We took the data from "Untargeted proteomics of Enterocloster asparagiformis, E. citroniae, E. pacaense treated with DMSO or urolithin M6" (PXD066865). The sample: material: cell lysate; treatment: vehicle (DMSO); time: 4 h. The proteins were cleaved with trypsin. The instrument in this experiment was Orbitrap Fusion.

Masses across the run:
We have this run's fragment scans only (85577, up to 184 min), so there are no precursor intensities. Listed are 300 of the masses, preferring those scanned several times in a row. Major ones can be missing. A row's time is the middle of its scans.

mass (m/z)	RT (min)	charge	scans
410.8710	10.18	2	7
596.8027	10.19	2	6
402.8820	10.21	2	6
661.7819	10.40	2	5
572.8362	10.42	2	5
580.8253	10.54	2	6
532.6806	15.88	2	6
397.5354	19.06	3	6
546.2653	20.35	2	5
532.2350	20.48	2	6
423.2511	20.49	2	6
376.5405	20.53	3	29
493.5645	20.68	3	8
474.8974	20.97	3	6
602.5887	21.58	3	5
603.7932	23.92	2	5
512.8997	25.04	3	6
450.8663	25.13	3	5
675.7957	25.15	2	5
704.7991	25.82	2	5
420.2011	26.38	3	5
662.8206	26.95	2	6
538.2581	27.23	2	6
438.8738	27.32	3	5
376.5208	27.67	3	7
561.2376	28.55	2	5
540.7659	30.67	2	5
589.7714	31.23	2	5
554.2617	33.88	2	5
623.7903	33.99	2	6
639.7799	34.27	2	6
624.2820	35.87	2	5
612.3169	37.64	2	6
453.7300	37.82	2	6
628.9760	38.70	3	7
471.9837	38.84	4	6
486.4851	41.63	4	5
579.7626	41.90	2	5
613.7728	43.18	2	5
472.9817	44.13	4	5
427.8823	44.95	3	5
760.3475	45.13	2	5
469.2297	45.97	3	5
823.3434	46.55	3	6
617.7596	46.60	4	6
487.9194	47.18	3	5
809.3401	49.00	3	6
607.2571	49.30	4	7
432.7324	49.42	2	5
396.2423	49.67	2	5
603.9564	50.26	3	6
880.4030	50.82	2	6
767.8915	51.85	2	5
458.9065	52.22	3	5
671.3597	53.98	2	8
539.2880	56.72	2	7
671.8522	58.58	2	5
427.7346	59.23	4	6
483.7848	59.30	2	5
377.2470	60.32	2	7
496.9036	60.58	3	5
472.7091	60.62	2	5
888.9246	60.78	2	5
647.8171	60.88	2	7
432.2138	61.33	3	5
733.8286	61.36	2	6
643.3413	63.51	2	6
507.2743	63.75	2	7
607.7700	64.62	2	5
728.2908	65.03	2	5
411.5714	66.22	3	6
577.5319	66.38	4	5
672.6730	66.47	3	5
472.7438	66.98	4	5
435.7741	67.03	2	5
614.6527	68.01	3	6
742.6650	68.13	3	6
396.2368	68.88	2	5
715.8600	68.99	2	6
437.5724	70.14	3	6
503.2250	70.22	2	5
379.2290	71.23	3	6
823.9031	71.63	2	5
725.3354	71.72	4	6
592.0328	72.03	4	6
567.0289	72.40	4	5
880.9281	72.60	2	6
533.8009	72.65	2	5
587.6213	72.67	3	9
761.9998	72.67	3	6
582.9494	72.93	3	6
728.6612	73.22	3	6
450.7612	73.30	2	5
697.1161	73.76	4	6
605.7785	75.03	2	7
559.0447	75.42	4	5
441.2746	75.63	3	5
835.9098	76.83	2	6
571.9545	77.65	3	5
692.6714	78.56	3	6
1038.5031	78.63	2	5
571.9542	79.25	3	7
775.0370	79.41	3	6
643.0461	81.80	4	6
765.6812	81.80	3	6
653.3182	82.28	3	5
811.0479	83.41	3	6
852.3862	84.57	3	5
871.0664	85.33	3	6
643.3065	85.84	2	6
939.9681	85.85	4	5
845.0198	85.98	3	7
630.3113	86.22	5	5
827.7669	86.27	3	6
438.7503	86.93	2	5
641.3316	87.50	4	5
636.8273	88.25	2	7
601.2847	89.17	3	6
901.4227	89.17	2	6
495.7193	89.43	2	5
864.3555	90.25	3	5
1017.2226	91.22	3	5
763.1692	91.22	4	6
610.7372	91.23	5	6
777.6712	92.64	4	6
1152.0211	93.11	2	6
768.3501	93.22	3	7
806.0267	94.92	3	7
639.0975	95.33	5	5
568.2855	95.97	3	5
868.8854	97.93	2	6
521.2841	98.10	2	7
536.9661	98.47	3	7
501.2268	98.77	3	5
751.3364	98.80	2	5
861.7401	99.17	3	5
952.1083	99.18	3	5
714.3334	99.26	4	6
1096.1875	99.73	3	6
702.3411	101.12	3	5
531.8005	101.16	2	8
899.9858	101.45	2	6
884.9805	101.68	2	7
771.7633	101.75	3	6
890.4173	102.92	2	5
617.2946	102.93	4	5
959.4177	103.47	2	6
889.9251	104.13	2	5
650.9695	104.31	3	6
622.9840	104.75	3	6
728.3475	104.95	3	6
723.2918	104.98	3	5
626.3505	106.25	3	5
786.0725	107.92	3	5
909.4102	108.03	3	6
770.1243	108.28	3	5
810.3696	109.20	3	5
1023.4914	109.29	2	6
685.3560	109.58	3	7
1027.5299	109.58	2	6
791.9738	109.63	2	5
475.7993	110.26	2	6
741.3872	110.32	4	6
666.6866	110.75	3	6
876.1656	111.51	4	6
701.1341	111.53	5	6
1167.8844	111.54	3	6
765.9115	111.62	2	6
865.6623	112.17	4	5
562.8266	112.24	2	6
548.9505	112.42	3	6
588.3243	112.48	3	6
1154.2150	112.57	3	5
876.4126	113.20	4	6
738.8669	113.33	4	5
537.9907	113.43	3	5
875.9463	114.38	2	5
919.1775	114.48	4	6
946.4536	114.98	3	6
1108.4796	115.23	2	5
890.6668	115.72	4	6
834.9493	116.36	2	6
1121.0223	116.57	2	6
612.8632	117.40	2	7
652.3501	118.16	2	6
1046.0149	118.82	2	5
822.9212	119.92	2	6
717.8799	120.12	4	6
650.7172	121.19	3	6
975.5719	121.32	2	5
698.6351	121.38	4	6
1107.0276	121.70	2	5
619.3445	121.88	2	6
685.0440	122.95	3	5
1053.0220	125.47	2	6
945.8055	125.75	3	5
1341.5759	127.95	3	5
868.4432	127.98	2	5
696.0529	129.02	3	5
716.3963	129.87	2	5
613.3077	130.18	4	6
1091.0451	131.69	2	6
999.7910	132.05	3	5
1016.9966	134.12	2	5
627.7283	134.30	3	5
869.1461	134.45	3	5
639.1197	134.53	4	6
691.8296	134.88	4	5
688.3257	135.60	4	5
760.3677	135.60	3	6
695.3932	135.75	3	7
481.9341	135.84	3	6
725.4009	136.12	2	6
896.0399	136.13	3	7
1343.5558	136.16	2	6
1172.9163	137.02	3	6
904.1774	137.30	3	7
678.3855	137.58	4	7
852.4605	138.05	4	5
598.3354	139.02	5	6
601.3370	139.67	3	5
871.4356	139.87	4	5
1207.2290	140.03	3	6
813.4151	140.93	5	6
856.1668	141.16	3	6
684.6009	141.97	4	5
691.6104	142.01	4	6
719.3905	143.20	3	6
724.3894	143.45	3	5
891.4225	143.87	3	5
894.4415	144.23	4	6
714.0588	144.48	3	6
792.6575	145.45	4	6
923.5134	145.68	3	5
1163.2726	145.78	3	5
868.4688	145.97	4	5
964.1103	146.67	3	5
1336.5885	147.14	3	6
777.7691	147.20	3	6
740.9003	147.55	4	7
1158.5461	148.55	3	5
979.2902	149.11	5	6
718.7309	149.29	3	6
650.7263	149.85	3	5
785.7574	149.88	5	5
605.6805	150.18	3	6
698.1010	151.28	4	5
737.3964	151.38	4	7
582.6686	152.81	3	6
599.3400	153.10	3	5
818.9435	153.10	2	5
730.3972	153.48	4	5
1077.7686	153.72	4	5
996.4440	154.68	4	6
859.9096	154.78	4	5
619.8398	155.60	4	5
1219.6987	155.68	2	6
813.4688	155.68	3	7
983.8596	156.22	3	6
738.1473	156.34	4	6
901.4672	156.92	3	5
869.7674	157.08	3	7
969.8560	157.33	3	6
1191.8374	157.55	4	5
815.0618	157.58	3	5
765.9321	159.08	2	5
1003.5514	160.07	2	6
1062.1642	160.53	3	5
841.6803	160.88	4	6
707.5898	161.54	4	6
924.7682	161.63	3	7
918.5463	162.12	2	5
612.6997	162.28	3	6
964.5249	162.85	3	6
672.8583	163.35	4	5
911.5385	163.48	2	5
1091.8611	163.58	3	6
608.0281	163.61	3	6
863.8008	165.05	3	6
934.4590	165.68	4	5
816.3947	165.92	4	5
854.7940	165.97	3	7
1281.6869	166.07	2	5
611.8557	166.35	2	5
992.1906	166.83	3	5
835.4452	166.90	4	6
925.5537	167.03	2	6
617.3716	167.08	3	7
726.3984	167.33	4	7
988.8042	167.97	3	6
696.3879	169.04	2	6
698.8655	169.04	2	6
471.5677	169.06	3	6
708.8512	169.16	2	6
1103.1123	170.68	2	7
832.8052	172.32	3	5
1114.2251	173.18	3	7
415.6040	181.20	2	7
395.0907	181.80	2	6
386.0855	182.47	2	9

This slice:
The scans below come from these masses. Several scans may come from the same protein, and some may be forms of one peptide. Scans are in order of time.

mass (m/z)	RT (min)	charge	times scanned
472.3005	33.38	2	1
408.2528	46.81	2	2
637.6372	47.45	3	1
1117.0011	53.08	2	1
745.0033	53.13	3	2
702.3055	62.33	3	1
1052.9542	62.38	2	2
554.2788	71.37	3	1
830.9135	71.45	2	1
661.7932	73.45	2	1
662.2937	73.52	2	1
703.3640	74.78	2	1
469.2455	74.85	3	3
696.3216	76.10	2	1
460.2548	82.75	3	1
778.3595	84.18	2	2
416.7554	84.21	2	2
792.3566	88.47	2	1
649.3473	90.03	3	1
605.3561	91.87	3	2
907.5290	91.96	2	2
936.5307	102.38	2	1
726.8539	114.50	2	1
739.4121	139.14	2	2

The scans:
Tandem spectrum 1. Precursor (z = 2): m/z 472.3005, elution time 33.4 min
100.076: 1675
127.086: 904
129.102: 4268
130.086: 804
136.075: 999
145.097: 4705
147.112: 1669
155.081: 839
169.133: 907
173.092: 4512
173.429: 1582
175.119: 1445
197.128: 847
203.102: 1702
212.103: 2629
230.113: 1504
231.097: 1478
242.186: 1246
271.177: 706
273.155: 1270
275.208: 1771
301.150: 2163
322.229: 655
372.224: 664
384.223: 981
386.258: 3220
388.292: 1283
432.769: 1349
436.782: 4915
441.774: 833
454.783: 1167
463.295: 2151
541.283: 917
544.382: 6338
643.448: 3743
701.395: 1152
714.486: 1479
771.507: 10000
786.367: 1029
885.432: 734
Leading candidate: ATGAVGVIKK
Est. probability: 0.99
Assignments:
129.102 y1-H2O
130.086 y1-NH3
145.097 a2
147.112 y1
155.081 b2-H2O
173.092 b2
212.103 b3-H2O
230.113 b3
242.186 int. IK
273.155 a4
275.208 y2
301.150 b4
322.229 y6(2+)
386.258 y8(2+)
388.292 y3
436.782 y9(2+)
463.295 prec-H2O(2+)
544.382 y5
643.448 y6
714.486 y7
771.507 y8

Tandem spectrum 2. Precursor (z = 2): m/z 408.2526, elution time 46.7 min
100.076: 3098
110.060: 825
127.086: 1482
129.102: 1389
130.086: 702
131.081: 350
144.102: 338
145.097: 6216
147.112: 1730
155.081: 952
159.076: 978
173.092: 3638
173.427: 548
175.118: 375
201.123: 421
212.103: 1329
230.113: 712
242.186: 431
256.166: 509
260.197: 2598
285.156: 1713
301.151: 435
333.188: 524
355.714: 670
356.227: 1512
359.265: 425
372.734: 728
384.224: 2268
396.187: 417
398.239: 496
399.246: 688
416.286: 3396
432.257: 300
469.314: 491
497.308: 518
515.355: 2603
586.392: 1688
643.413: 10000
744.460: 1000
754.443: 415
Against scan 1, this peptide measures about 128.10 Da lighter. The peaks in common include scan 1's b2, b3, b4 and y1. Shifted by that mass: scan 1's y3 to 260.197 (y2 here), y5 to 416.286 (y4 here), y6 to 515.355 (y5 here), y7 to 586.392 (y6 here), y8 to 643.413 (y7 here).
Leading candidate: ATGAVGVIK
Est. probability: 0.99
Assignments:
129.102 y1-H2O
130.086 y1-NH3
131.081 int. TG-CO
145.097 a2
147.112 y1
155.081 b2-H2O
159.076 int. TG
173.092 b2
212.103 b3-H2O
230.113 b3
242.186 y2-H2O
256.166 int. VGV
260.197 y2
285.156 int. GAVG
301.151 b4
359.265 y3
372.734 y8(2+)
399.246 prec-H2O(2+)
416.286 y4
515.355 y5
586.392 y6
643.413 y7
744.460 y8

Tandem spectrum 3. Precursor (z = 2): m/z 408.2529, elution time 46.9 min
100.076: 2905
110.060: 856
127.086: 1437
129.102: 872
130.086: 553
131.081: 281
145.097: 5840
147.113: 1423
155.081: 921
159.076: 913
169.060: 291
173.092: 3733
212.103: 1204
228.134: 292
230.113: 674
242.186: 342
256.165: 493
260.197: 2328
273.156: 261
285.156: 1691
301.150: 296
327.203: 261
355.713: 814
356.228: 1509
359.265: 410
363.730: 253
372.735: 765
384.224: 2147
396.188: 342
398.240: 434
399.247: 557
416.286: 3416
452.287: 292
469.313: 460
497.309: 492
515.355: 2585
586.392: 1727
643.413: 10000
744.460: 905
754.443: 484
The same precursor as scan 2 and at about the same time. Shared peaks include that scan's y2, y3, y4, y5, y6, y7, y8 and y8(2+).
Leading candidate: ATGAVGVIK
Est. probability: 0.99
Assignments:
129.102 y1-H2O
130.086 y1-NH3
131.081 int. TG-CO
145.097 a2
147.113 y1
155.081 b2-H2O
159.076 int. TG
173.092 b2
212.103 b3-H2O
228.134 int. GAV
230.113 b3
242.186 y2-H2O
256.165 int. VGV
260.197 y2
273.156 a4
285.156 int. GAVG
301.150 b4
327.203 int. AVGV
359.265 y3
363.730 y8-H2O(2+)
372.735 y8(2+)
399.247 prec-H2O(2+)
416.286 y4
515.355 y5
586.392 y6
643.413 y7
744.460 y8

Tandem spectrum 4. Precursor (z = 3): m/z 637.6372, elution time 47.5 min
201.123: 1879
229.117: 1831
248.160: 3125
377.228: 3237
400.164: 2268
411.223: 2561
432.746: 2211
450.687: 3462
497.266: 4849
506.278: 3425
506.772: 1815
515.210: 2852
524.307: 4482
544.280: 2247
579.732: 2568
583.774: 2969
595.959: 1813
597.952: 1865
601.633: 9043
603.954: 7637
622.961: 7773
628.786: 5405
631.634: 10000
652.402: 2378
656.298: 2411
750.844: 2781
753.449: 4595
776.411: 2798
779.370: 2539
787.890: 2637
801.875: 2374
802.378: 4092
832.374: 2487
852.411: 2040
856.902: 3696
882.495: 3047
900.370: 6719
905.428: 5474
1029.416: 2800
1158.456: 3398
Leading candidate: TPGREDEDEETKLYTK
Est. probability: 0.99
Assignments:
248.160 y2
377.228 y6(2+)
411.223 y3
432.746 y7-H2O(2+)
450.687 b8(2+)
497.266 y8-H2O(2+)
515.210 b9(2+)
524.307 y4
579.732 b10(2+)
603.954 y15(3+)
631.634 prec-H2O(3+)
652.402 y5
656.298 b6
750.844 b13(2+)
753.449 y6
832.374 b14(2+)
856.902 y14(2+)
882.495 y7
900.370 b8
905.428 y15(2+)
1029.416 b9
1158.456 b10

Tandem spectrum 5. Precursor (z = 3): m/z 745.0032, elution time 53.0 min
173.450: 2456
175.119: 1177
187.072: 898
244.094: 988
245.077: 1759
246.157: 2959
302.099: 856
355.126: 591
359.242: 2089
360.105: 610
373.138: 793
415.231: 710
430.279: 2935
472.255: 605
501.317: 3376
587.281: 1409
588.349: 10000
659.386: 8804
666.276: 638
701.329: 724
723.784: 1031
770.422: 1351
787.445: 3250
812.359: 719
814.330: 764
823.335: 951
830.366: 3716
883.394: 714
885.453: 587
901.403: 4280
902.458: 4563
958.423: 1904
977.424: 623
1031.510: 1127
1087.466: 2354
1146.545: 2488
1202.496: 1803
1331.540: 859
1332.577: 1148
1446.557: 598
Leading candidate: KSAGAGDGGEAGEDEDQASAAIAR
Est. probability: 0.99
Assignments:
175.119 y1
187.072 int. GE
244.094 int. DQ
245.077 int. ED
246.157 y2
302.099 int. GED
355.126 int. EDQ-H2O
359.242 y3
360.105 int. DED
373.138 int. EDQ
415.231 b5
430.279 y4
472.255 b6
501.317 y5
587.281 b7
588.349 y6
659.386 y7
666.276 b15(2+)
701.329 b9
723.784 b16(2+)
770.422 y8-NH3
787.445 y8
812.359 b10-H2O
814.330 b18-H2O(2+)
823.335 b18(2+)
830.366 b10
883.394 b11-H2O
885.453 y9-NH3
901.403 b11
958.423 b12
1031.510 y10
1087.466 b13
1146.545 y11
1202.496 b14
1331.540 b15
1446.557 b16

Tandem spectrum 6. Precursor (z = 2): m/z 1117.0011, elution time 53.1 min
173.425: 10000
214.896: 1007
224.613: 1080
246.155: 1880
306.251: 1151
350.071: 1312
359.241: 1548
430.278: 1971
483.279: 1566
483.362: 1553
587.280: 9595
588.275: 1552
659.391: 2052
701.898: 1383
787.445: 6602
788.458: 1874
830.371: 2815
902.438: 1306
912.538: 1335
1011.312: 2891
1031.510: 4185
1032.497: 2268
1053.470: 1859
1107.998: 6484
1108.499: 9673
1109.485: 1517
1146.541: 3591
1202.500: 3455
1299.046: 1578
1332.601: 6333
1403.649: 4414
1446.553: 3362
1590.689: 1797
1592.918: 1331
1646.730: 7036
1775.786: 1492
The same neutral mass as scan 5, in a different charge state and at about the same time. Recurring here: scan 5's b16, y2, y3, y4, y7, y8, y10 and y11.
Leading candidate: KSAGAGDGGEAGEDEDQASAAIAR
Est. probability: 0.90
Assignments:
246.155 y2
359.241 y3
430.278 y4
587.280 b7
659.391 y7
787.445 y8
830.371 b10
1031.510 y10
1107.998 prec-H2O(2+)
1108.499 prec-NH3(2+)
1146.541 y11
1202.500 b14
1332.601 y13
1403.649 y14
1446.553 b16
1646.730 y17

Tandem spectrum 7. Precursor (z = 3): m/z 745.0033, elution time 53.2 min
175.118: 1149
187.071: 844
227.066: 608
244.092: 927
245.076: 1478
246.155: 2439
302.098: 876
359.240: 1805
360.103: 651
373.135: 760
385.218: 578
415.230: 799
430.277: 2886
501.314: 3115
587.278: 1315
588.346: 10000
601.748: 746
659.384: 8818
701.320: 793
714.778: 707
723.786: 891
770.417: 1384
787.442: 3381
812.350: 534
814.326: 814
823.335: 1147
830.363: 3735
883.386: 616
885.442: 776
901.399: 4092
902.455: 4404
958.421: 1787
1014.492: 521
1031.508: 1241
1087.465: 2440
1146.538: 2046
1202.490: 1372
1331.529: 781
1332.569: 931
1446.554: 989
The same precursor as scan 5 and at about the same time. The peaks in common include that scan's y3, y4, y5, y6, y7, y8, y10 and y11.
Leading candidate: KSAGAGDGGEAGEDEDQASAAIAR
Est. probability: 0.99
Assignments:
175.118 y1
187.071 int. GE
227.066 int. ED-H2O
244.092 int. DQ
245.076 int. ED
246.155 y2
302.098 int. GED
359.240 y3
360.103 int. DED
373.135 int. EDQ
385.218 y8-H2O(2+)
415.230 b5
430.277 y4
501.314 y5
587.278 b7
588.346 y6
601.748 b14(2+)
659.384 y7
701.320 b9
714.778 b16-H2O(2+)
723.786 b16(2+)
770.417 y8-NH3
787.442 y8
812.350 b10-H2O
814.326 b18-H2O(2+)
823.335 b18(2+)
830.363 b10
883.386 b11-H2O
885.442 y9-NH3
901.399 b11
958.421 b12
1014.492 y10-NH3
1031.508 y10
1087.465 b13
1146.538 y11
1202.490 b14
1331.529 b15
1446.554 b16

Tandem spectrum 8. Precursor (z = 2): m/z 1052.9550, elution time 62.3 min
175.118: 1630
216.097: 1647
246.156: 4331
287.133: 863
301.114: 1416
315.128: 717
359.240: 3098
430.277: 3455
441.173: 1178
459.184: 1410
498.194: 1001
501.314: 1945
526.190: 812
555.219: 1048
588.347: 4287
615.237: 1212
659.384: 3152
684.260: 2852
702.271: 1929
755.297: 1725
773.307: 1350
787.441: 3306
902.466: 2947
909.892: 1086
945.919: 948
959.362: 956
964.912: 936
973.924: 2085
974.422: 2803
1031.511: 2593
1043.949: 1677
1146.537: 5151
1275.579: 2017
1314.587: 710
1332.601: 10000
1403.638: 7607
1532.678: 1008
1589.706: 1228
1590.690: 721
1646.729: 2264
Relative to scan 6, this peptide measures about 128.09 Da lighter. Shared peaks include that scan's y4, y7, y8, y10, y11, y13, y14 and y17. Shifted by that mass: scan 6's b7 to 459.184 (b6 here), b10 to 702.271 (b9 here).
Leading candidate: SAGAGDGGEAGEDEDQASAAIAR
Est. probability: 0.99
Assignments:
175.118 y1
216.097 b3
246.156 y2
287.133 b4
301.114 int. GAGD
315.128 int. DQA
359.240 y3
430.277 y4
441.173 b6-H2O
459.184 b6
498.194 b7-H2O
501.314 y5
555.219 b8-H2O
588.347 y6
659.384 y7
684.260 b9-H2O
702.271 b9
755.297 b10-H2O
773.307 b10
787.441 y8
902.466 y9
909.892 y19(2+)
959.362 b12
964.912 y21-H2O(2+)
973.924 y21(2+)
974.422 y21(2+)+i
1031.511 y10
1043.949 prec-H2O(2+)
1146.537 y11
1275.579 y12
1314.587 y13-H2O
1332.601 y13
1403.638 y14
1532.678 y15
1589.706 y16
1646.729 y17

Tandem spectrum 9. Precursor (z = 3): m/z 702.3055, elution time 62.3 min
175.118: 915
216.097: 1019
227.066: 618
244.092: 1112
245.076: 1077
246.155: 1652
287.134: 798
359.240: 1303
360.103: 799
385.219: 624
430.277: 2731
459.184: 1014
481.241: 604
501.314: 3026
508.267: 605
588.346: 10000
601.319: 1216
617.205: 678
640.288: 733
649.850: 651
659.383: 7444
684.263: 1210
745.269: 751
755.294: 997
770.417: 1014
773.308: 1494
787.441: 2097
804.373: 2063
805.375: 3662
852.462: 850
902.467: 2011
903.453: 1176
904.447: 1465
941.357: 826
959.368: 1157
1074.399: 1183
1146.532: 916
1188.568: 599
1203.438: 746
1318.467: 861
The same neutral mass as scan 8, at another charge and at about the same time. Recurring here: scan 8's y3, y4, y5, y6, y7, y8, y9 and y11.
Leading candidate: SAGAGDGGEAGEDEDQASAAIAR
Est. probability: 0.99
Assignments:
175.118 y1
216.097 b3
227.066 int. ED-H2O
244.092 int. DQ
245.076 int. ED
246.155 y2
287.134 b4
359.240 y3
360.103 int. DED
385.219 y8-H2O(2+)
430.277 y4
459.184 b6
501.314 y5
588.346 y6
659.383 y7
684.263 b9-H2O
755.294 b10-H2O
770.417 y8-NH3
773.308 b10
787.441 y8
902.467 y9
941.357 b12-H2O
959.368 b12
1074.399 b13
1146.532 y11
1203.438 b14
1318.467 b15

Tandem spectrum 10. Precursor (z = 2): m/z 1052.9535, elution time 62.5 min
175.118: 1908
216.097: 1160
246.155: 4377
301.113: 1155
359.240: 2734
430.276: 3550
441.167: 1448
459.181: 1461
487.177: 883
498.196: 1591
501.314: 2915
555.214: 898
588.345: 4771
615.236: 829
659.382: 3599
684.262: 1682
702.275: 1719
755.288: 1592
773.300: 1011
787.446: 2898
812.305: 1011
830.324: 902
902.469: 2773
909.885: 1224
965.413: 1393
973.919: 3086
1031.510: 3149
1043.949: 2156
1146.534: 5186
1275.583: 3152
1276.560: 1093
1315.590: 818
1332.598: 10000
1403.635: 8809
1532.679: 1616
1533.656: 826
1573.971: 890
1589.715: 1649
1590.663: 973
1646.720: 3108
The same neutral mass as scan 9, in a different charge state and at about the same time. The peaks in common include that scan's y3, y4, y5, y6, y7, y8, y9 and y11.
Leading candidate: SAGAGDGGEAGEDEDQASAAIAR
Est. probability: 0.99
Assignments:
175.118 y1
216.097 b3
246.155 y2
301.113 int. GAGD
359.240 y3
430.276 y4
441.167 b6-H2O
459.181 b6
498.196 b7-H2O
501.314 y5
555.214 b8-H2O
588.345 y6
659.382 y7
684.262 b9-H2O
702.275 b9
755.288 b10-H2O
773.300 b10
787.446 y8
812.305 b11-H2O
830.324 b11
902.469 y9
909.885 y19(2+)
965.413 y21-NH3(2+)
973.919 y21(2+)
1031.510 y10
1043.949 prec-H2O(2+)
1146.534 y11
1275.583 y12
1332.598 y13
1403.635 y14
1532.679 y15
1589.715 y16
1646.720 y17

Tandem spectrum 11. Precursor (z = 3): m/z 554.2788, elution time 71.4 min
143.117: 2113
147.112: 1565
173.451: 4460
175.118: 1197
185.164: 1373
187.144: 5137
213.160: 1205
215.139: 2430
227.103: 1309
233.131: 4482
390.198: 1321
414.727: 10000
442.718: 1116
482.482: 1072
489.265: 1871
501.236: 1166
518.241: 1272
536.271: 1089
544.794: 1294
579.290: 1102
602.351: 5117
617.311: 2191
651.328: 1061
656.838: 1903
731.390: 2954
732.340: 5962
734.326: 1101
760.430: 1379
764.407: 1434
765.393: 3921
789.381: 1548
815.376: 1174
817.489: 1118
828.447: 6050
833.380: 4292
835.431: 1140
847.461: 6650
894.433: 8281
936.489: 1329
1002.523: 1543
Leading candidate: LRC[+58.0055]SVDTPELVNEK
Est. probability: 0.90
Assignments:
147.112 y1
185.164 int. LV-CO
213.160 int. LV
227.103 int. PE
390.198 y3
414.727 y7(2+)
489.265 y4
518.241 b4
602.351 y5
617.311 b5
731.390 y6
732.340 b6
815.376 b7-H2O
828.447 y7
833.380 b7

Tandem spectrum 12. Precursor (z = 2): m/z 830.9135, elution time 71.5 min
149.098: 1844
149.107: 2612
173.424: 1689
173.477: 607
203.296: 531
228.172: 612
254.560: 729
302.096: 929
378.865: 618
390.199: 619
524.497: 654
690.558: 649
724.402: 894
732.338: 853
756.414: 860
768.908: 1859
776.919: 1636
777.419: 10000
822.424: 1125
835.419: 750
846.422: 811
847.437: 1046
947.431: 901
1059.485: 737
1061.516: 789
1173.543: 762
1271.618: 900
Leading candidate: LRC[+58.0055]SVDTPELVNEK
Est. probability: 0.60
Assignments:
390.199 y3
732.338 b6
1059.485 b9
1271.618 b11

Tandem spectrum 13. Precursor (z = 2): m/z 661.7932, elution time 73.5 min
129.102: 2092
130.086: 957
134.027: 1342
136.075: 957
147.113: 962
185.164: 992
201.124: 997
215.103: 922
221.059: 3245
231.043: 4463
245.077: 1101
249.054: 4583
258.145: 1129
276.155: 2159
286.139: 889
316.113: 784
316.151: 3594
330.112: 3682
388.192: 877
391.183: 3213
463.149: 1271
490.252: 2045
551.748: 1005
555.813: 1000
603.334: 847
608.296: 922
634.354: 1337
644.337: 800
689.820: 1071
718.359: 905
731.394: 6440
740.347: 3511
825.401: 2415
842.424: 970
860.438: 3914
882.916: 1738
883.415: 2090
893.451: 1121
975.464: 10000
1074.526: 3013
Leading candidate: C[+58.0055]SVDEAGLVDEK
Est. probability: 0.90
Assignments:
129.102 y1-H2O
130.086 y1-NH3
134.027 a1
147.113 y1
215.103 int. VD
221.059 a2
231.043 b2-H2O
245.077 int. DE
249.054 b2
258.145 y2-H2O
276.155 y2
316.113 int. DEA
330.112 b3-H2O
391.183 y3
463.149 b4
490.252 y4
603.334 y5
731.394 y7
842.424 y8-H2O
860.438 y8
975.464 y9
1074.526 y10

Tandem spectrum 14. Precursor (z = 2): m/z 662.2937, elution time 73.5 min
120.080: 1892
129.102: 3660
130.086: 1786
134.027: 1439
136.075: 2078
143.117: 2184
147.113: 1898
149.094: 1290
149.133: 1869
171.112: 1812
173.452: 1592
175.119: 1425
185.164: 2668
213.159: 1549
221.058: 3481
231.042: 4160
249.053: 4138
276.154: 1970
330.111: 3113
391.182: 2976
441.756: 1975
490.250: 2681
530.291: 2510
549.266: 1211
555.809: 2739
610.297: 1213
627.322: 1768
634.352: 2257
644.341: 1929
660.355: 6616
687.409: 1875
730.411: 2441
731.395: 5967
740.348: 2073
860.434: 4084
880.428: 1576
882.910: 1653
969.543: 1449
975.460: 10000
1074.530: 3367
Leading candidate: C[+58.0055]SVDEAGLVDEK picked at isotope +1
Est. probability: 0.90
Assignments:
129.102 y1-H2O
130.086 y1-NH3
134.027 a1
143.117 int. GL-CO
147.113 y1
171.112 int. GL
185.164 int. LV-CO
213.159 int. LV
221.058 a2
231.042 b2-H2O
249.053 b2
276.154 y2
330.111 b3-H2O
391.182 y3
490.250 y4
660.355 y6
731.395 y7
860.434 y8
975.460 y9
1074.530 y10

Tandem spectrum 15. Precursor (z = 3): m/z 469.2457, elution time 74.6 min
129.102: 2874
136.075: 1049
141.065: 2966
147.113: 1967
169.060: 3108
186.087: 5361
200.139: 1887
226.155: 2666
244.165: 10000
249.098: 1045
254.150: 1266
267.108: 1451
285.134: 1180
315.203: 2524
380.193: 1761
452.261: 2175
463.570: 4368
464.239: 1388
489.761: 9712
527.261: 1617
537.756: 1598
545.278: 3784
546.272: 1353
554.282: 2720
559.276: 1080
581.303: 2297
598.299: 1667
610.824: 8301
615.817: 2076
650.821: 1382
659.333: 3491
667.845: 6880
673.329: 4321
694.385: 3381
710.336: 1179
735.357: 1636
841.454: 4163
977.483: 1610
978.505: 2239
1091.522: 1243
Leading candidate: ANLEHFLEHAPK
Est. probability: 0.99
Assignments:
129.102 y1-H2O
147.113 y1
169.060 b2-NH3
186.087 b2
226.155 y2-H2O
244.165 y2
249.098 int. EH-H2O
267.108 int. EH
285.134 int. HF
315.203 y3
380.193 int. LEH
452.261 y4
463.570 prec-NH3(3+)
489.761 y8(2+)
527.261 int. LEHF
537.756 b9-NH3(2+)
545.278 y9-H2O(2+)
546.272 b9(2+)
554.282 y9(2+)
581.303 y5
610.824 y10(2+)
659.333 y11-NH3(2+)
667.845 y11(2+)
694.385 y6
841.454 y7
978.505 y8
1091.522 b9

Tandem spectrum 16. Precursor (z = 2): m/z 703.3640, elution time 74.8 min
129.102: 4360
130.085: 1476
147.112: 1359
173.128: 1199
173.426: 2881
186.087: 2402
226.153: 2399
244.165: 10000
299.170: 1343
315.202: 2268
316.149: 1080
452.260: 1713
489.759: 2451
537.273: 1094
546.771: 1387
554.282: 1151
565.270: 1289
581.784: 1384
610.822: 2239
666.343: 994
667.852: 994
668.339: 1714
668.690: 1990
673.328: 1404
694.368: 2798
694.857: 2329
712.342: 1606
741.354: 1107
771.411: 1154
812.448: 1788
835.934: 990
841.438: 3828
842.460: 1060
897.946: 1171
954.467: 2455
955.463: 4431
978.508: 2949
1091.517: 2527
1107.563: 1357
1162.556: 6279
Same neutral mass as scan 15, in a different charge state and at about the same time. Shared peaks include that scan's y2, y3, y4, y8, y8(2+), y9(2+), y10(2+) and y11(2+).
Leading candidate: ANLEHFLEHAPK
Est. probability: 0.99
Assignments:
129.102 y1-H2O
130.085 y1-NH3
147.112 y1
186.087 b2
226.153 y2-H2O
244.165 y2
299.170 b3
315.202 y3
452.260 y4
489.759 y8(2+)
537.273 a5
554.282 y9(2+)
565.270 b5
581.784 b10(2+)
610.822 y10(2+)
667.852 y11(2+)
694.857 prec-NH3(2+)
712.342 b6
954.467 b8
978.508 y8
1091.517 b9
1107.563 y9
1162.556 b10

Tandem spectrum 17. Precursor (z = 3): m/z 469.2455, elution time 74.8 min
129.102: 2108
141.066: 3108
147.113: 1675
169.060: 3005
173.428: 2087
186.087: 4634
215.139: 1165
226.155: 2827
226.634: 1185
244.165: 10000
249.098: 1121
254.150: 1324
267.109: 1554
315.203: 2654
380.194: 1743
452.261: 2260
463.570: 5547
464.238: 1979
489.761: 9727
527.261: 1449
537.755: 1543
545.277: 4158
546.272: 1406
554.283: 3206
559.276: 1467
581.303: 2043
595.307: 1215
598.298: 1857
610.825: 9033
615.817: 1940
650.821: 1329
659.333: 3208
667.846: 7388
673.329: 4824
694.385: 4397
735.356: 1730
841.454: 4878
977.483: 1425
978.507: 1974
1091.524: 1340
Same precursor as scan 15 and at about the same time. The peaks in common include that scan's y5, y6, y7, y8, y8(2+), y9(2+), y10(2+) and y11(2+).
Leading candidate: ANLEHFLEHAPK
Est. probability: 0.99
Assignments:
129.102 y1-H2O
147.113 y1
169.060 b2-NH3
186.087 b2
226.155 y2-H2O
226.634 y4(2+)
244.165 y2
249.098 int. EH-H2O
267.109 int. EH
315.203 y3
380.194 int. LEH
452.261 y4
463.570 prec-NH3(3+)
489.761 y8(2+)
527.261 int. LEHF
537.755 b9-NH3(2+)
545.277 y9-H2O(2+)
546.272 b9(2+)
554.283 y9(2+)
581.303 y5
610.825 y10(2+)
659.333 y11-NH3(2+)
667.846 y11(2+)
694.385 y6
841.454 y7
978.507 y8
1091.524 b9

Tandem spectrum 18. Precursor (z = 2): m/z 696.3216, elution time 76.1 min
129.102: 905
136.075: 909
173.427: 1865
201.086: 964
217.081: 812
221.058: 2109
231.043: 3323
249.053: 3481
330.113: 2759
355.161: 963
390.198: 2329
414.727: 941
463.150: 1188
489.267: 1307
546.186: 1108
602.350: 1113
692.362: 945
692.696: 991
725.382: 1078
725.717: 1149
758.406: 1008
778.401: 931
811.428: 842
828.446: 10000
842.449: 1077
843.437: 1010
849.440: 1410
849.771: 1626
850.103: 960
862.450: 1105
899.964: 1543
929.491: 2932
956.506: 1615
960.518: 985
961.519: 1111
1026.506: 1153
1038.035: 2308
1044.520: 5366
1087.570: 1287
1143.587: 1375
Relative to scan 11, this peptide measures about 269.19 Da lighter. Shared peaks include that scan's y3, y4, y5, y7 and y7(2+). Shifted by that mass: that scan's b4 to 249.053 (b2 here), b6 to 463.150 (b4 here).
Leading candidate: C[+58.0055]SVDTPELVNEK
Est. probability: 0.90
Assignments:
129.102 y1-H2O
217.081 int. DT
221.058 a2
231.043 b2-H2O
249.053 b2
330.113 b3-H2O
390.198 y3
414.727 y7(2+)
463.150 b4
489.267 y4
546.186 b5-H2O
602.350 y5
828.446 y7
929.491 y8
1026.506 y9-H2O
1044.520 y9
1143.587 y10

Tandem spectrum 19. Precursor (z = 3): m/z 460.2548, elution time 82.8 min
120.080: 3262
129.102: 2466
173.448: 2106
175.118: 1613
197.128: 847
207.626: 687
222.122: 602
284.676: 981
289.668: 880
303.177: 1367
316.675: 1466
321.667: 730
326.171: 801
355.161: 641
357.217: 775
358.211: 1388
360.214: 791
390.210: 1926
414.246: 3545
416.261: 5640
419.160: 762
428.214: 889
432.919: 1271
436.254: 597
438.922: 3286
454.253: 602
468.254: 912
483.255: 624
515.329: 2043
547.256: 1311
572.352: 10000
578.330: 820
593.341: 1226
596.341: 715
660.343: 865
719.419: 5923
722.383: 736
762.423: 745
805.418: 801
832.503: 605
Leading candidate: [+27.9949]-M[+15.9949]KDKIFGVLQR
Est. probability: 0.85
Assignments:
120.080 Imm-F
175.118 y1
303.177 y2
321.667 b5-H2O(2+)
355.161 b3-CH4SO
360.214 y6(2+)
416.261 y3
419.160 b3
438.922 prec-CH4SO(3+)
454.253 prec-H2O(3+)
483.255 b4-CH4SO
515.329 y4
547.256 b4
572.352 y5
596.341 b5-CH4SO
660.343 b5
719.419 y6
832.503 y7

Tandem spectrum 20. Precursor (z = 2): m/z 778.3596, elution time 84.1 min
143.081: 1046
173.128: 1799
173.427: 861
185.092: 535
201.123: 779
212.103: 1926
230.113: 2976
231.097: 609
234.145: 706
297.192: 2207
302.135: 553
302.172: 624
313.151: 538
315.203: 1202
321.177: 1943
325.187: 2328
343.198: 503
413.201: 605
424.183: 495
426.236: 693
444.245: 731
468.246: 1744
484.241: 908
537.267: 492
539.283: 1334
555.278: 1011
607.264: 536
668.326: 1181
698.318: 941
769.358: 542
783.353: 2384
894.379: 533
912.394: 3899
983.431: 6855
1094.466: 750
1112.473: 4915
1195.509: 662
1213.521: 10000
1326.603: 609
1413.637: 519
Leading candidate: AASITEAEDEAFSSK
Est. probability: 0.99
Assignments:
143.081 b2
173.128 int. SI-CO
201.123 int. SI
212.103 b3-H2O
230.113 b3
231.097 int. TE
234.145 y2
302.135 int. TEA
302.172 int. SIT
315.203 a4
321.177 y3
325.187 b4-H2O
343.198 b4
426.236 b5-H2O
444.245 b5
468.246 y4
539.283 y5
555.278 b6-H2O
607.264 y11(2+)
668.326 y6
698.318 y13-H2O(2+)
769.358 prec-H2O(2+)
783.353 y7
894.379 y8-H2O
912.394 y8
983.431 y9
1094.466 y10-H2O
1112.473 y10
1195.509 y11-H2O
1213.521 y11
1326.603 y12
1413.637 y13

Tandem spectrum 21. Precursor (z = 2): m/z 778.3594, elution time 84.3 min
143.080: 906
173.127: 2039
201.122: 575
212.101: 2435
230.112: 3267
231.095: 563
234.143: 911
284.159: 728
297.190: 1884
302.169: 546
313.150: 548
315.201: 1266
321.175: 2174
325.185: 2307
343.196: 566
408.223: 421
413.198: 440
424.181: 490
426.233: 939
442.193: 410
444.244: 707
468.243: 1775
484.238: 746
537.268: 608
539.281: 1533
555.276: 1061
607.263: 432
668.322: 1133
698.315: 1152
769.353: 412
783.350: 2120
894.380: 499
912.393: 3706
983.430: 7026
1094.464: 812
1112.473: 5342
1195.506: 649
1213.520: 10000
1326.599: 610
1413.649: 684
The same precursor as scan 20 and at about the same time. Shared peaks include that scan's y6, y7, y8, y9, y10, y11, y11(2+) and y12.
Leading candidate: AASITEAEDEAFSSK
Est. probability: 0.99
Assignments:
143.080 b2
173.127 int. SI-CO
201.122 int. SI
212.101 b3-H2O
230.112 b3
231.095 int. TE
234.143 y2
284.159 int. SIT-H2O
302.169 int. SIT
315.201 a4
321.175 y3
325.185 b4-H2O
343.196 b4
426.233 b5-H2O
444.244 b5
468.243 y4
539.281 y5
555.276 b6-H2O
607.263 y11(2+)
668.322 y6
698.315 y13-H2O(2+)
769.353 prec-H2O(2+)
783.350 y7
894.380 y8-H2O
912.393 y8
983.430 y9
1094.464 y10-H2O
1112.473 y10
1195.506 y11-H2O
1213.520 y11
1326.599 y12

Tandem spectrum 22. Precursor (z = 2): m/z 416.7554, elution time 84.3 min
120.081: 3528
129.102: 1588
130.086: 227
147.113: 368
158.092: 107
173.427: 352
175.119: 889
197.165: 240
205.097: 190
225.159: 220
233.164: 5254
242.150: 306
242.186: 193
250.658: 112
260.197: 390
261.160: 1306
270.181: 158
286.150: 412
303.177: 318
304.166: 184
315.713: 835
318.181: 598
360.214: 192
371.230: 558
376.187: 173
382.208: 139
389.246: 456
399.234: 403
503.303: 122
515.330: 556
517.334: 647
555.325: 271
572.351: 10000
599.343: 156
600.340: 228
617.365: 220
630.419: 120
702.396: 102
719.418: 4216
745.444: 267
Against scan 19, this peptide measures about 546.25 Da lighter. Shared peaks include scan 19's y1, y2, y4, y5, y6 and y6(2+).
Leading candidate: IFGVLQR
Est. probability: 0.98
Assignments:
120.081 Imm-F
158.092 y1-NH3
175.119 y1
205.097 int. FG
233.164 a2
242.150 int. LQ
261.160 b2
270.181 int. GVL
286.150 y2-NH3
303.177 y2
304.166 int. FGV
318.181 b3
360.214 y6(2+)
515.330 y4
555.325 y5-NH3
572.351 y5
702.396 y6-NH3
719.418 y6

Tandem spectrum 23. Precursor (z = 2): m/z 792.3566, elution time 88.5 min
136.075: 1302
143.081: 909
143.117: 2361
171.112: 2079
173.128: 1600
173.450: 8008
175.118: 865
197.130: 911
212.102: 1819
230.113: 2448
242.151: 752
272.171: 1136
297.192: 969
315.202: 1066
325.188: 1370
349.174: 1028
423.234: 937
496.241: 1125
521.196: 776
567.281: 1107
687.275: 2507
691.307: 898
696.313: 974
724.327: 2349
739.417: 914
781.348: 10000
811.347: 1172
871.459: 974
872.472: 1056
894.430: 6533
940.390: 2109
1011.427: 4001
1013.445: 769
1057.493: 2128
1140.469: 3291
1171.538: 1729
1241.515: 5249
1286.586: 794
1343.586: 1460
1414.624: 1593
Leading candidate: AASITEAEDEAFS[+27.9949]SK
Est. probability: 0.45
Next best: AASITEAEDEAFSS[+27.9949]K [0.45]
The peaks do not settle the modification site.
Assignments, assuming the first:
143.081 b2
212.102 b3-H2O
230.113 b3
325.188 b4-H2O
349.174 y3
496.241 y4
567.281 y5
696.313 y6
811.347 y7
940.390 y8
1011.427 y9
1140.469 y10
1241.515 y11

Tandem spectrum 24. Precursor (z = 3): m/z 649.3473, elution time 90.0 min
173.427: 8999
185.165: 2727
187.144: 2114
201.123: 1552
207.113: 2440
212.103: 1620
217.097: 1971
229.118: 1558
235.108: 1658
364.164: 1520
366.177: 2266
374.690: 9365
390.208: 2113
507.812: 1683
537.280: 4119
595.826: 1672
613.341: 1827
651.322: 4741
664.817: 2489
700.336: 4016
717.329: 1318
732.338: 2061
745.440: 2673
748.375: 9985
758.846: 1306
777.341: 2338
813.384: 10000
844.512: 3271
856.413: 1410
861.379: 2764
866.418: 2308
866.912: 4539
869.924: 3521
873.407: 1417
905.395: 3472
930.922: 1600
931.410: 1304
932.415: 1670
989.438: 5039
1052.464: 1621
Leading candidate: LRC[+58.0055]SVDEAGLVDEKLLK
Est. probability: 0.90
Assignments:
187.144 y3(2+)
507.812 y9(2+)
732.338 b6
745.440 y6
844.512 y7
861.379 b7
932.415 b8
989.438 b9

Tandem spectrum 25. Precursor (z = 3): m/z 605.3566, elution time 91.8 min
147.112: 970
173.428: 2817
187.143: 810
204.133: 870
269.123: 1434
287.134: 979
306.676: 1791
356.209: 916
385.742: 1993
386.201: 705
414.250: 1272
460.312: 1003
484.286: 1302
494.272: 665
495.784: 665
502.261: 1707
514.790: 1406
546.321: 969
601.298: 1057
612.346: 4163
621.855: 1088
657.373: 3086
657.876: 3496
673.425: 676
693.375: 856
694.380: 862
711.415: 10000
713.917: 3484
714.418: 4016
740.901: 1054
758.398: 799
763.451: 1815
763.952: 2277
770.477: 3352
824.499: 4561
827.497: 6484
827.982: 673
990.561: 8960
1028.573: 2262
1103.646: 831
Leading candidate: KGQGIQVIYGPNVTVIK
Est. probability: 0.99
Assignments:
147.112 y1
269.123 int. GPN
306.676 b6(2+)
356.209 b7(2+)
385.742 y7(2+)
414.250 y8(2+)
460.312 y4
484.286 b5
495.784 y9(2+)
612.346 b6
657.373 y12-NH3(2+)
657.876 y12-NH3(2+)+i
673.425 y6
711.415 b7
713.917 y13-NH3(2+)
714.418 y13-NH3(2+)+i
770.477 y7
824.499 b8
827.497 y8
990.561 y9
1103.646 y10

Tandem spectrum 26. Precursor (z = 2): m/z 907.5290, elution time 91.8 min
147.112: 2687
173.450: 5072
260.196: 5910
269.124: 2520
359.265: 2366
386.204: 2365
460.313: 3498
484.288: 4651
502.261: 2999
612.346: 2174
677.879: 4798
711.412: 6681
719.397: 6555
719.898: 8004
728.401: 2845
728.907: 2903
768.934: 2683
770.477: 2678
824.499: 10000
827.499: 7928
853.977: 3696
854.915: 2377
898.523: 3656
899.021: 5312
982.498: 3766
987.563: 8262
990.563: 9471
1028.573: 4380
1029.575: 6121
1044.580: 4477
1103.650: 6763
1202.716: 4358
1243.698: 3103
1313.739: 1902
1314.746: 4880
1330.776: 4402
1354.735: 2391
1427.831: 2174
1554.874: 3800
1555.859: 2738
Same neutral mass as scan 25, at another charge and at about the same time. Shared peaks include that scan's b7, b8, y1, y4, y7, y8, y9 and y10.
Leading candidate: KGQGIQVIYGPNVTVIK
Est. probability: 0.99
Assignments:
147.112 y1
260.196 y2
269.124 int. GPN
359.265 y3
460.313 y4
484.288 b5
612.346 b6
677.879 b13(2+)
711.412 b7
719.397 b14-H2O(2+)
719.898 b14-H2O(2+)+i
728.401 b14(2+)
728.907 b14(2+)+i
768.934 b15-H2O(2+)
770.477 y7
824.499 b8
827.499 y8
898.523 prec-H2O(2+)
899.021 prec-NH3(2+)
987.563 b9
990.563 y9
1044.580 b10
1103.650 y10
1202.716 y11
1313.739 y12-NH3
1330.776 y12
1554.874 b15

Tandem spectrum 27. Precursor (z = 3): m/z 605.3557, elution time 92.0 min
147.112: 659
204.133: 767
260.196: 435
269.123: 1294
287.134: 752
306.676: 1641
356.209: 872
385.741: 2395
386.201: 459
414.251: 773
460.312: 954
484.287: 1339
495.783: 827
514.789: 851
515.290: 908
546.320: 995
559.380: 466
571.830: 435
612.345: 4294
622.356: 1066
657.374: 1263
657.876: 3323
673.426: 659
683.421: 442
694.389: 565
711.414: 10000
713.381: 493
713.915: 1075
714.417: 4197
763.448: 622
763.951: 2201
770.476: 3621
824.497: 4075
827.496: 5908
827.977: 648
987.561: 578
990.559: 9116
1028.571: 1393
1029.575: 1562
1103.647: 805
Same neutral mass as scan 26, at another charge and at about the same time. Recurring here: that scan's b9, y1, y2, y4, y7, y8, y9 and y10.
Leading candidate: KGQGIQVIYGPNVTVIK
Est. probability: 0.99
Assignments:
147.112 y1
260.196 y2
269.123 int. GPN
306.676 b6(2+)
356.209 b7(2+)
385.741 y7(2+)
414.251 y8(2+)
460.312 y4
484.287 b5
495.783 y9(2+)
559.380 y5
612.345 b6
657.374 y12-NH3(2+)
673.426 y6
683.421 a7
694.389 b7-NH3
711.414 b7
713.915 y13-NH3(2+)
770.476 y7
824.497 b8
827.496 y8
987.561 b9
990.559 y9
1103.647 y10

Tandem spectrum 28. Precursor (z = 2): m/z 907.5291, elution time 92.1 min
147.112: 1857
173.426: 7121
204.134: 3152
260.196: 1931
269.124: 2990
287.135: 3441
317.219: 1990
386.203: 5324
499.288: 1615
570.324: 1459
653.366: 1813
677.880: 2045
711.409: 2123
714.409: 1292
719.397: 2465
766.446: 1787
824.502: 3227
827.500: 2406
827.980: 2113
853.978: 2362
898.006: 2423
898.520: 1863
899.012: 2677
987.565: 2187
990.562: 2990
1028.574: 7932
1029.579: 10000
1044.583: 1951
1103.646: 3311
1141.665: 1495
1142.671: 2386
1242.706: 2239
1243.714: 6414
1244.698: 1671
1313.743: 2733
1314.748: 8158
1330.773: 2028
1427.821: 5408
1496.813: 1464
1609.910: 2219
The same precursor as scan 26 and at about the same time. Recurring here: that scan's b10, b13(2+), y1, y2, y8, y9, y10 and y12.
Leading candidate: KGQGIQVIYGPNVTVIK
Est. probability: 0.99
Assignments:
147.112 y1
260.196 y2
269.124 int. GPN
677.880 b13(2+)
711.409 b7
719.397 b14-H2O(2+)
824.502 b8
827.500 y8
898.520 prec-H2O(2+)
899.012 prec-NH3(2+)
987.565 b9
990.562 y9
1044.583 b10
1103.646 y10
1313.743 y12-NH3
1330.773 y12
Probably co-isolated: GTQVIATIPSREELLGK/2 at m/z 906.51, with y2 204.134, b3 287.135, y3 317.219, b4 386.203, b5 499.288, b6 570.324, y9 1028.574, y10 1141.665, y11 1242.706

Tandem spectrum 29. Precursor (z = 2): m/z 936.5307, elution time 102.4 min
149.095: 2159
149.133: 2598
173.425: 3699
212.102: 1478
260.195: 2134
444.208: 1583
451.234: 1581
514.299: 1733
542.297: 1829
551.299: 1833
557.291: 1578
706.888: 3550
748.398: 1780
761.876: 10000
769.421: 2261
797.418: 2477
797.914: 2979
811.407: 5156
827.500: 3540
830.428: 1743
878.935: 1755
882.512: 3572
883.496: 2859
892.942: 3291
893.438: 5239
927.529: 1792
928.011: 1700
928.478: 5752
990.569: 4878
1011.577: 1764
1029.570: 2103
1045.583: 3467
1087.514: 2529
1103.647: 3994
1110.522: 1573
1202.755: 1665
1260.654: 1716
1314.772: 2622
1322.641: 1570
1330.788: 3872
Leading candidate: K[+58.0055]GQGIQVIYGPNVTVIK
Est. probability: 0.35
Assignments:
260.195 y2
514.299 a5
542.297 b5
706.888 b13(2+)
748.398 b14-H2O(2+)
769.421 b7
827.500 y8
882.512 b8
927.529 prec-H2O(2+)
928.011 prec-NH3(2+)
990.569 y9
1045.583 b9
1103.647 y10
1330.788 y12

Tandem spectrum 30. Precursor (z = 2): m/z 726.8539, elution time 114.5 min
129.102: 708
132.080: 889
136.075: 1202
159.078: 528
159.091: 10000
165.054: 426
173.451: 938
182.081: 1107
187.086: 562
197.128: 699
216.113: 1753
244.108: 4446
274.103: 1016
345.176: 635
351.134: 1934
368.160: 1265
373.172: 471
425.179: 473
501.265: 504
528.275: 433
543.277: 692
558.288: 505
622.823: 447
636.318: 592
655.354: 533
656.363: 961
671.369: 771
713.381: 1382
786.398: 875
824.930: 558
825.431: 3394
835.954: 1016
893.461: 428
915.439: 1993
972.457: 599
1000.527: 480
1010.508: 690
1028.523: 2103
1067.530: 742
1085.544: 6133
Leading candidate: TGDVKGLDEIGWY
Est. probability: 0.99
Assignments:
136.075 Imm-Y
159.078 b2
159.091 Imm-W
182.081 y1
216.113 int. GW-CO
244.108 int. GW
274.103 b3
345.176 a4
368.160 y2
373.172 b4
425.179 y3
501.265 b5
543.277 b11(2+)
558.288 b6
636.318 b12(2+)
671.369 b7
786.398 b8
915.439 b9
1000.527 a10
1010.508 b10-H2O
1028.523 b10
1067.530 b11-H2O
1085.544 b11

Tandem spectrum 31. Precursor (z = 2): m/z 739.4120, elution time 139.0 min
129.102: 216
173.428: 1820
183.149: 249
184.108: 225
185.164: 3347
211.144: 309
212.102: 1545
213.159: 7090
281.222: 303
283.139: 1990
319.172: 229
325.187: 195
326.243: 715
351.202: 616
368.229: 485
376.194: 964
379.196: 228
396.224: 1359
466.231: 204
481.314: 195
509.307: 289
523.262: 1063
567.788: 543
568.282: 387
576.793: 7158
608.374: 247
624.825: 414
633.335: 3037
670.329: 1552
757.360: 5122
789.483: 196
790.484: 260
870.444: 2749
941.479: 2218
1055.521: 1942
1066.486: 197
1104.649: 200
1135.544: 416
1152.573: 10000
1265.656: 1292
Leading candidate: IVLPNALSFFGGSR
Est. probability: 0.99
Assignments:
183.149 int. LP-CO
184.108 int. PN-CO
185.164 a2
211.144 int. LP
212.102 int. PN
213.159 b2
283.139 int. PNA
319.172 y3
325.187 int. LPN
326.243 b3
376.194 y4
396.224 int. LPNA
523.262 y5
567.788 y11-H2O(2+)
568.282 y11-NH3(2+)
576.793 y11(2+)
608.374 b6
624.825 y12-NH3(2+)
633.335 y12(2+)
670.329 y6
757.360 y7
790.484 b8-H2O
870.444 y8
941.479 y9
1055.521 y10
1135.544 y11-NH3
1152.573 y11
1265.656 y12

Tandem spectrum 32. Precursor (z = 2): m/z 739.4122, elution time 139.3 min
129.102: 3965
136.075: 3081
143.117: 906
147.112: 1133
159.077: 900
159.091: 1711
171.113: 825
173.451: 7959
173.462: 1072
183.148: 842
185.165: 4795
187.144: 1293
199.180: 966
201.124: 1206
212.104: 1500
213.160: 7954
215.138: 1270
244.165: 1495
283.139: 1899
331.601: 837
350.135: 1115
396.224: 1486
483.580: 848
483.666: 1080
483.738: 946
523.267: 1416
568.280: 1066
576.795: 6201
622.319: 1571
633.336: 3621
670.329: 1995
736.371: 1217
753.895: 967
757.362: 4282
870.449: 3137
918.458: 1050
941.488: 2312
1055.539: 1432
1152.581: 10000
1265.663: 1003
The same precursor as scan 31 and at about the same time. Shared peaks include scan 31's y7, y8, y9, y10, y11, y11(2+), y12 and y12(2+).
Leading candidate: IVLPNALSFFGGSR
Est. probability: 0.99
Assignments:
185.165 a2
201.124 int. LS
212.104 int. PN
213.160 b2
283.139 int. PNA
396.224 int. LPNA
523.267 y5
568.280 y11-NH3(2+)
576.795 y11(2+)
633.336 y12(2+)
670.329 y6
757.362 y7
870.449 y8
941.488 y9
1055.539 y10
1152.581 y11
1265.663 y12

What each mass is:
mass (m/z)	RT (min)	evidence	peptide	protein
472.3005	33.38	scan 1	ATGAVGVIKK	PTS system D-glucosamine-specific IIC component (A0ABV2G502)
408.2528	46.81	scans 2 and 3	ATGAVGVIK	PTS system D-glucosamine-specific IIC component (A0ABV2G502)
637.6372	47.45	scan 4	TPGREDEDEETKLYTK	a variant or close relative of PTS system D-glucosamine-specific IIC component (A0ABV2G502)
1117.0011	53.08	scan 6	KSAGAGDGGEAGEDEDQASAAIAR	PTS system D-glucosamine-specific IIC component (A0ABV2G502)
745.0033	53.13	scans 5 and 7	KSAGAGDGGEAGEDEDQASAAIAR	PTS system D-glucosamine-specific IIC component (A0ABV2G502)
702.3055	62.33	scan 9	SAGAGDGGEAGEDEDQASAAIAR	PTS system D-glucosamine-specific IIC component (A0ABV2G502)
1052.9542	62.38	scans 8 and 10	SAGAGDGGEAGEDEDQASAAIAR	PTS system D-glucosamine-specific IIC component (A0ABV2G502)
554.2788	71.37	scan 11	LRC[+58.0055]SVDTPELVNEK	PTS system D-glucosamine-specific IIC component (A0ABV2G502)
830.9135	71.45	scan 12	LRC[+58.0055]SVDTPELVNEK (uncertain)	PTS system D-glucosamine-specific IIC component (A0ABV2G502), if the peptide is right
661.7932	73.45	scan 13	C[+58.0055]SVDEAGLVDEK	a variant or close relative of PTS system D-glucosamine-specific IIC component (A0ABV2G502)
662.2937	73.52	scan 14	C[+58.0055]SVDEAGLVDEK picked at isotope +1	a variant or close relative of PTS system D-glucosamine-specific IIC component (A0ABV2G502)
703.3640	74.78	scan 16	ANLEHFLEHAPK	a variant or close relative of PTS system D-glucosamine-specific IIC component (A0ABV2G502)
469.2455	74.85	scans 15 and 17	ANLEHFLEHAPK	a variant or close relative of PTS system D-glucosamine-specific IIC component (A0ABV2G502)
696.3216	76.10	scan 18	C[+58.0055]SVDTPELVNEK	PTS system D-glucosamine-specific IIC component (A0ABV2G502)
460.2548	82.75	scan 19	[+27.9949]-M[+15.9949]KDKIFGVLQR	a variant or close relative of PTS system D-glucosamine-specific IIC component (A0ABV2G502)
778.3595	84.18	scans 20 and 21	AASITEAEDEAFSSK	a variant or close relative of PTS system D-glucosamine-specific IIC component (A0ABV2G502)
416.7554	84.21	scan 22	IFGVLQR	PTS system D-glucosamine-specific IIC component (A0ABV2G502)
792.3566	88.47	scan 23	AASITEAEDEAFS[+27.9949]SK (site uncertain)	a variant or close relative of PTS system D-glucosamine-specific IIC component (A0ABV2G502)
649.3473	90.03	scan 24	LRC[+58.0055]SVDEAGLVDEKLLK	a variant or close relative of PTS system D-glucosamine-specific IIC component (A0ABV2G502)
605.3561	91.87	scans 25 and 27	KGQGIQVIYGPNVTVIK	PTS system D-glucosamine-specific IIC component (A0ABV2G502)
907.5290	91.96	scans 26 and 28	KGQGIQVIYGPNVTVIK	PTS system D-glucosamine-specific IIC component (A0ABV2G502)
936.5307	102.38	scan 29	K[+58.0055]GQGIQVIYGPNVTVIK (only a guess)	PTS system D-glucosamine-specific IIC component (A0ABV2G502), if the peptide is right
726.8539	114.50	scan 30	TGDVKGLDEIGWY	a variant or close relative of PTS system D-glucosamine-specific IIC component (A0ABV2G502)
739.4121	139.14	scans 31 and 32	IVLPNALSFFGGSR	PTS system D-glucosamine-specific IIC component (A0ABV2G502)

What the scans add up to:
- Scans 1, 2, 3, 4, 5, 6, 7, 8, 9, 10, 11, 13, 14, 15, 16, 17, 18, 19, 20, 21, 22, 23, 24, 25, 26, 27, 28, 30, 31 and 32: 16 peptides of PTS system D-glucosamine-specific IIC component (ABID13_005032, A0ABV2G502, Enterocloster citroniae) or of its close relatives. Scans 12 and 29 may belong here too.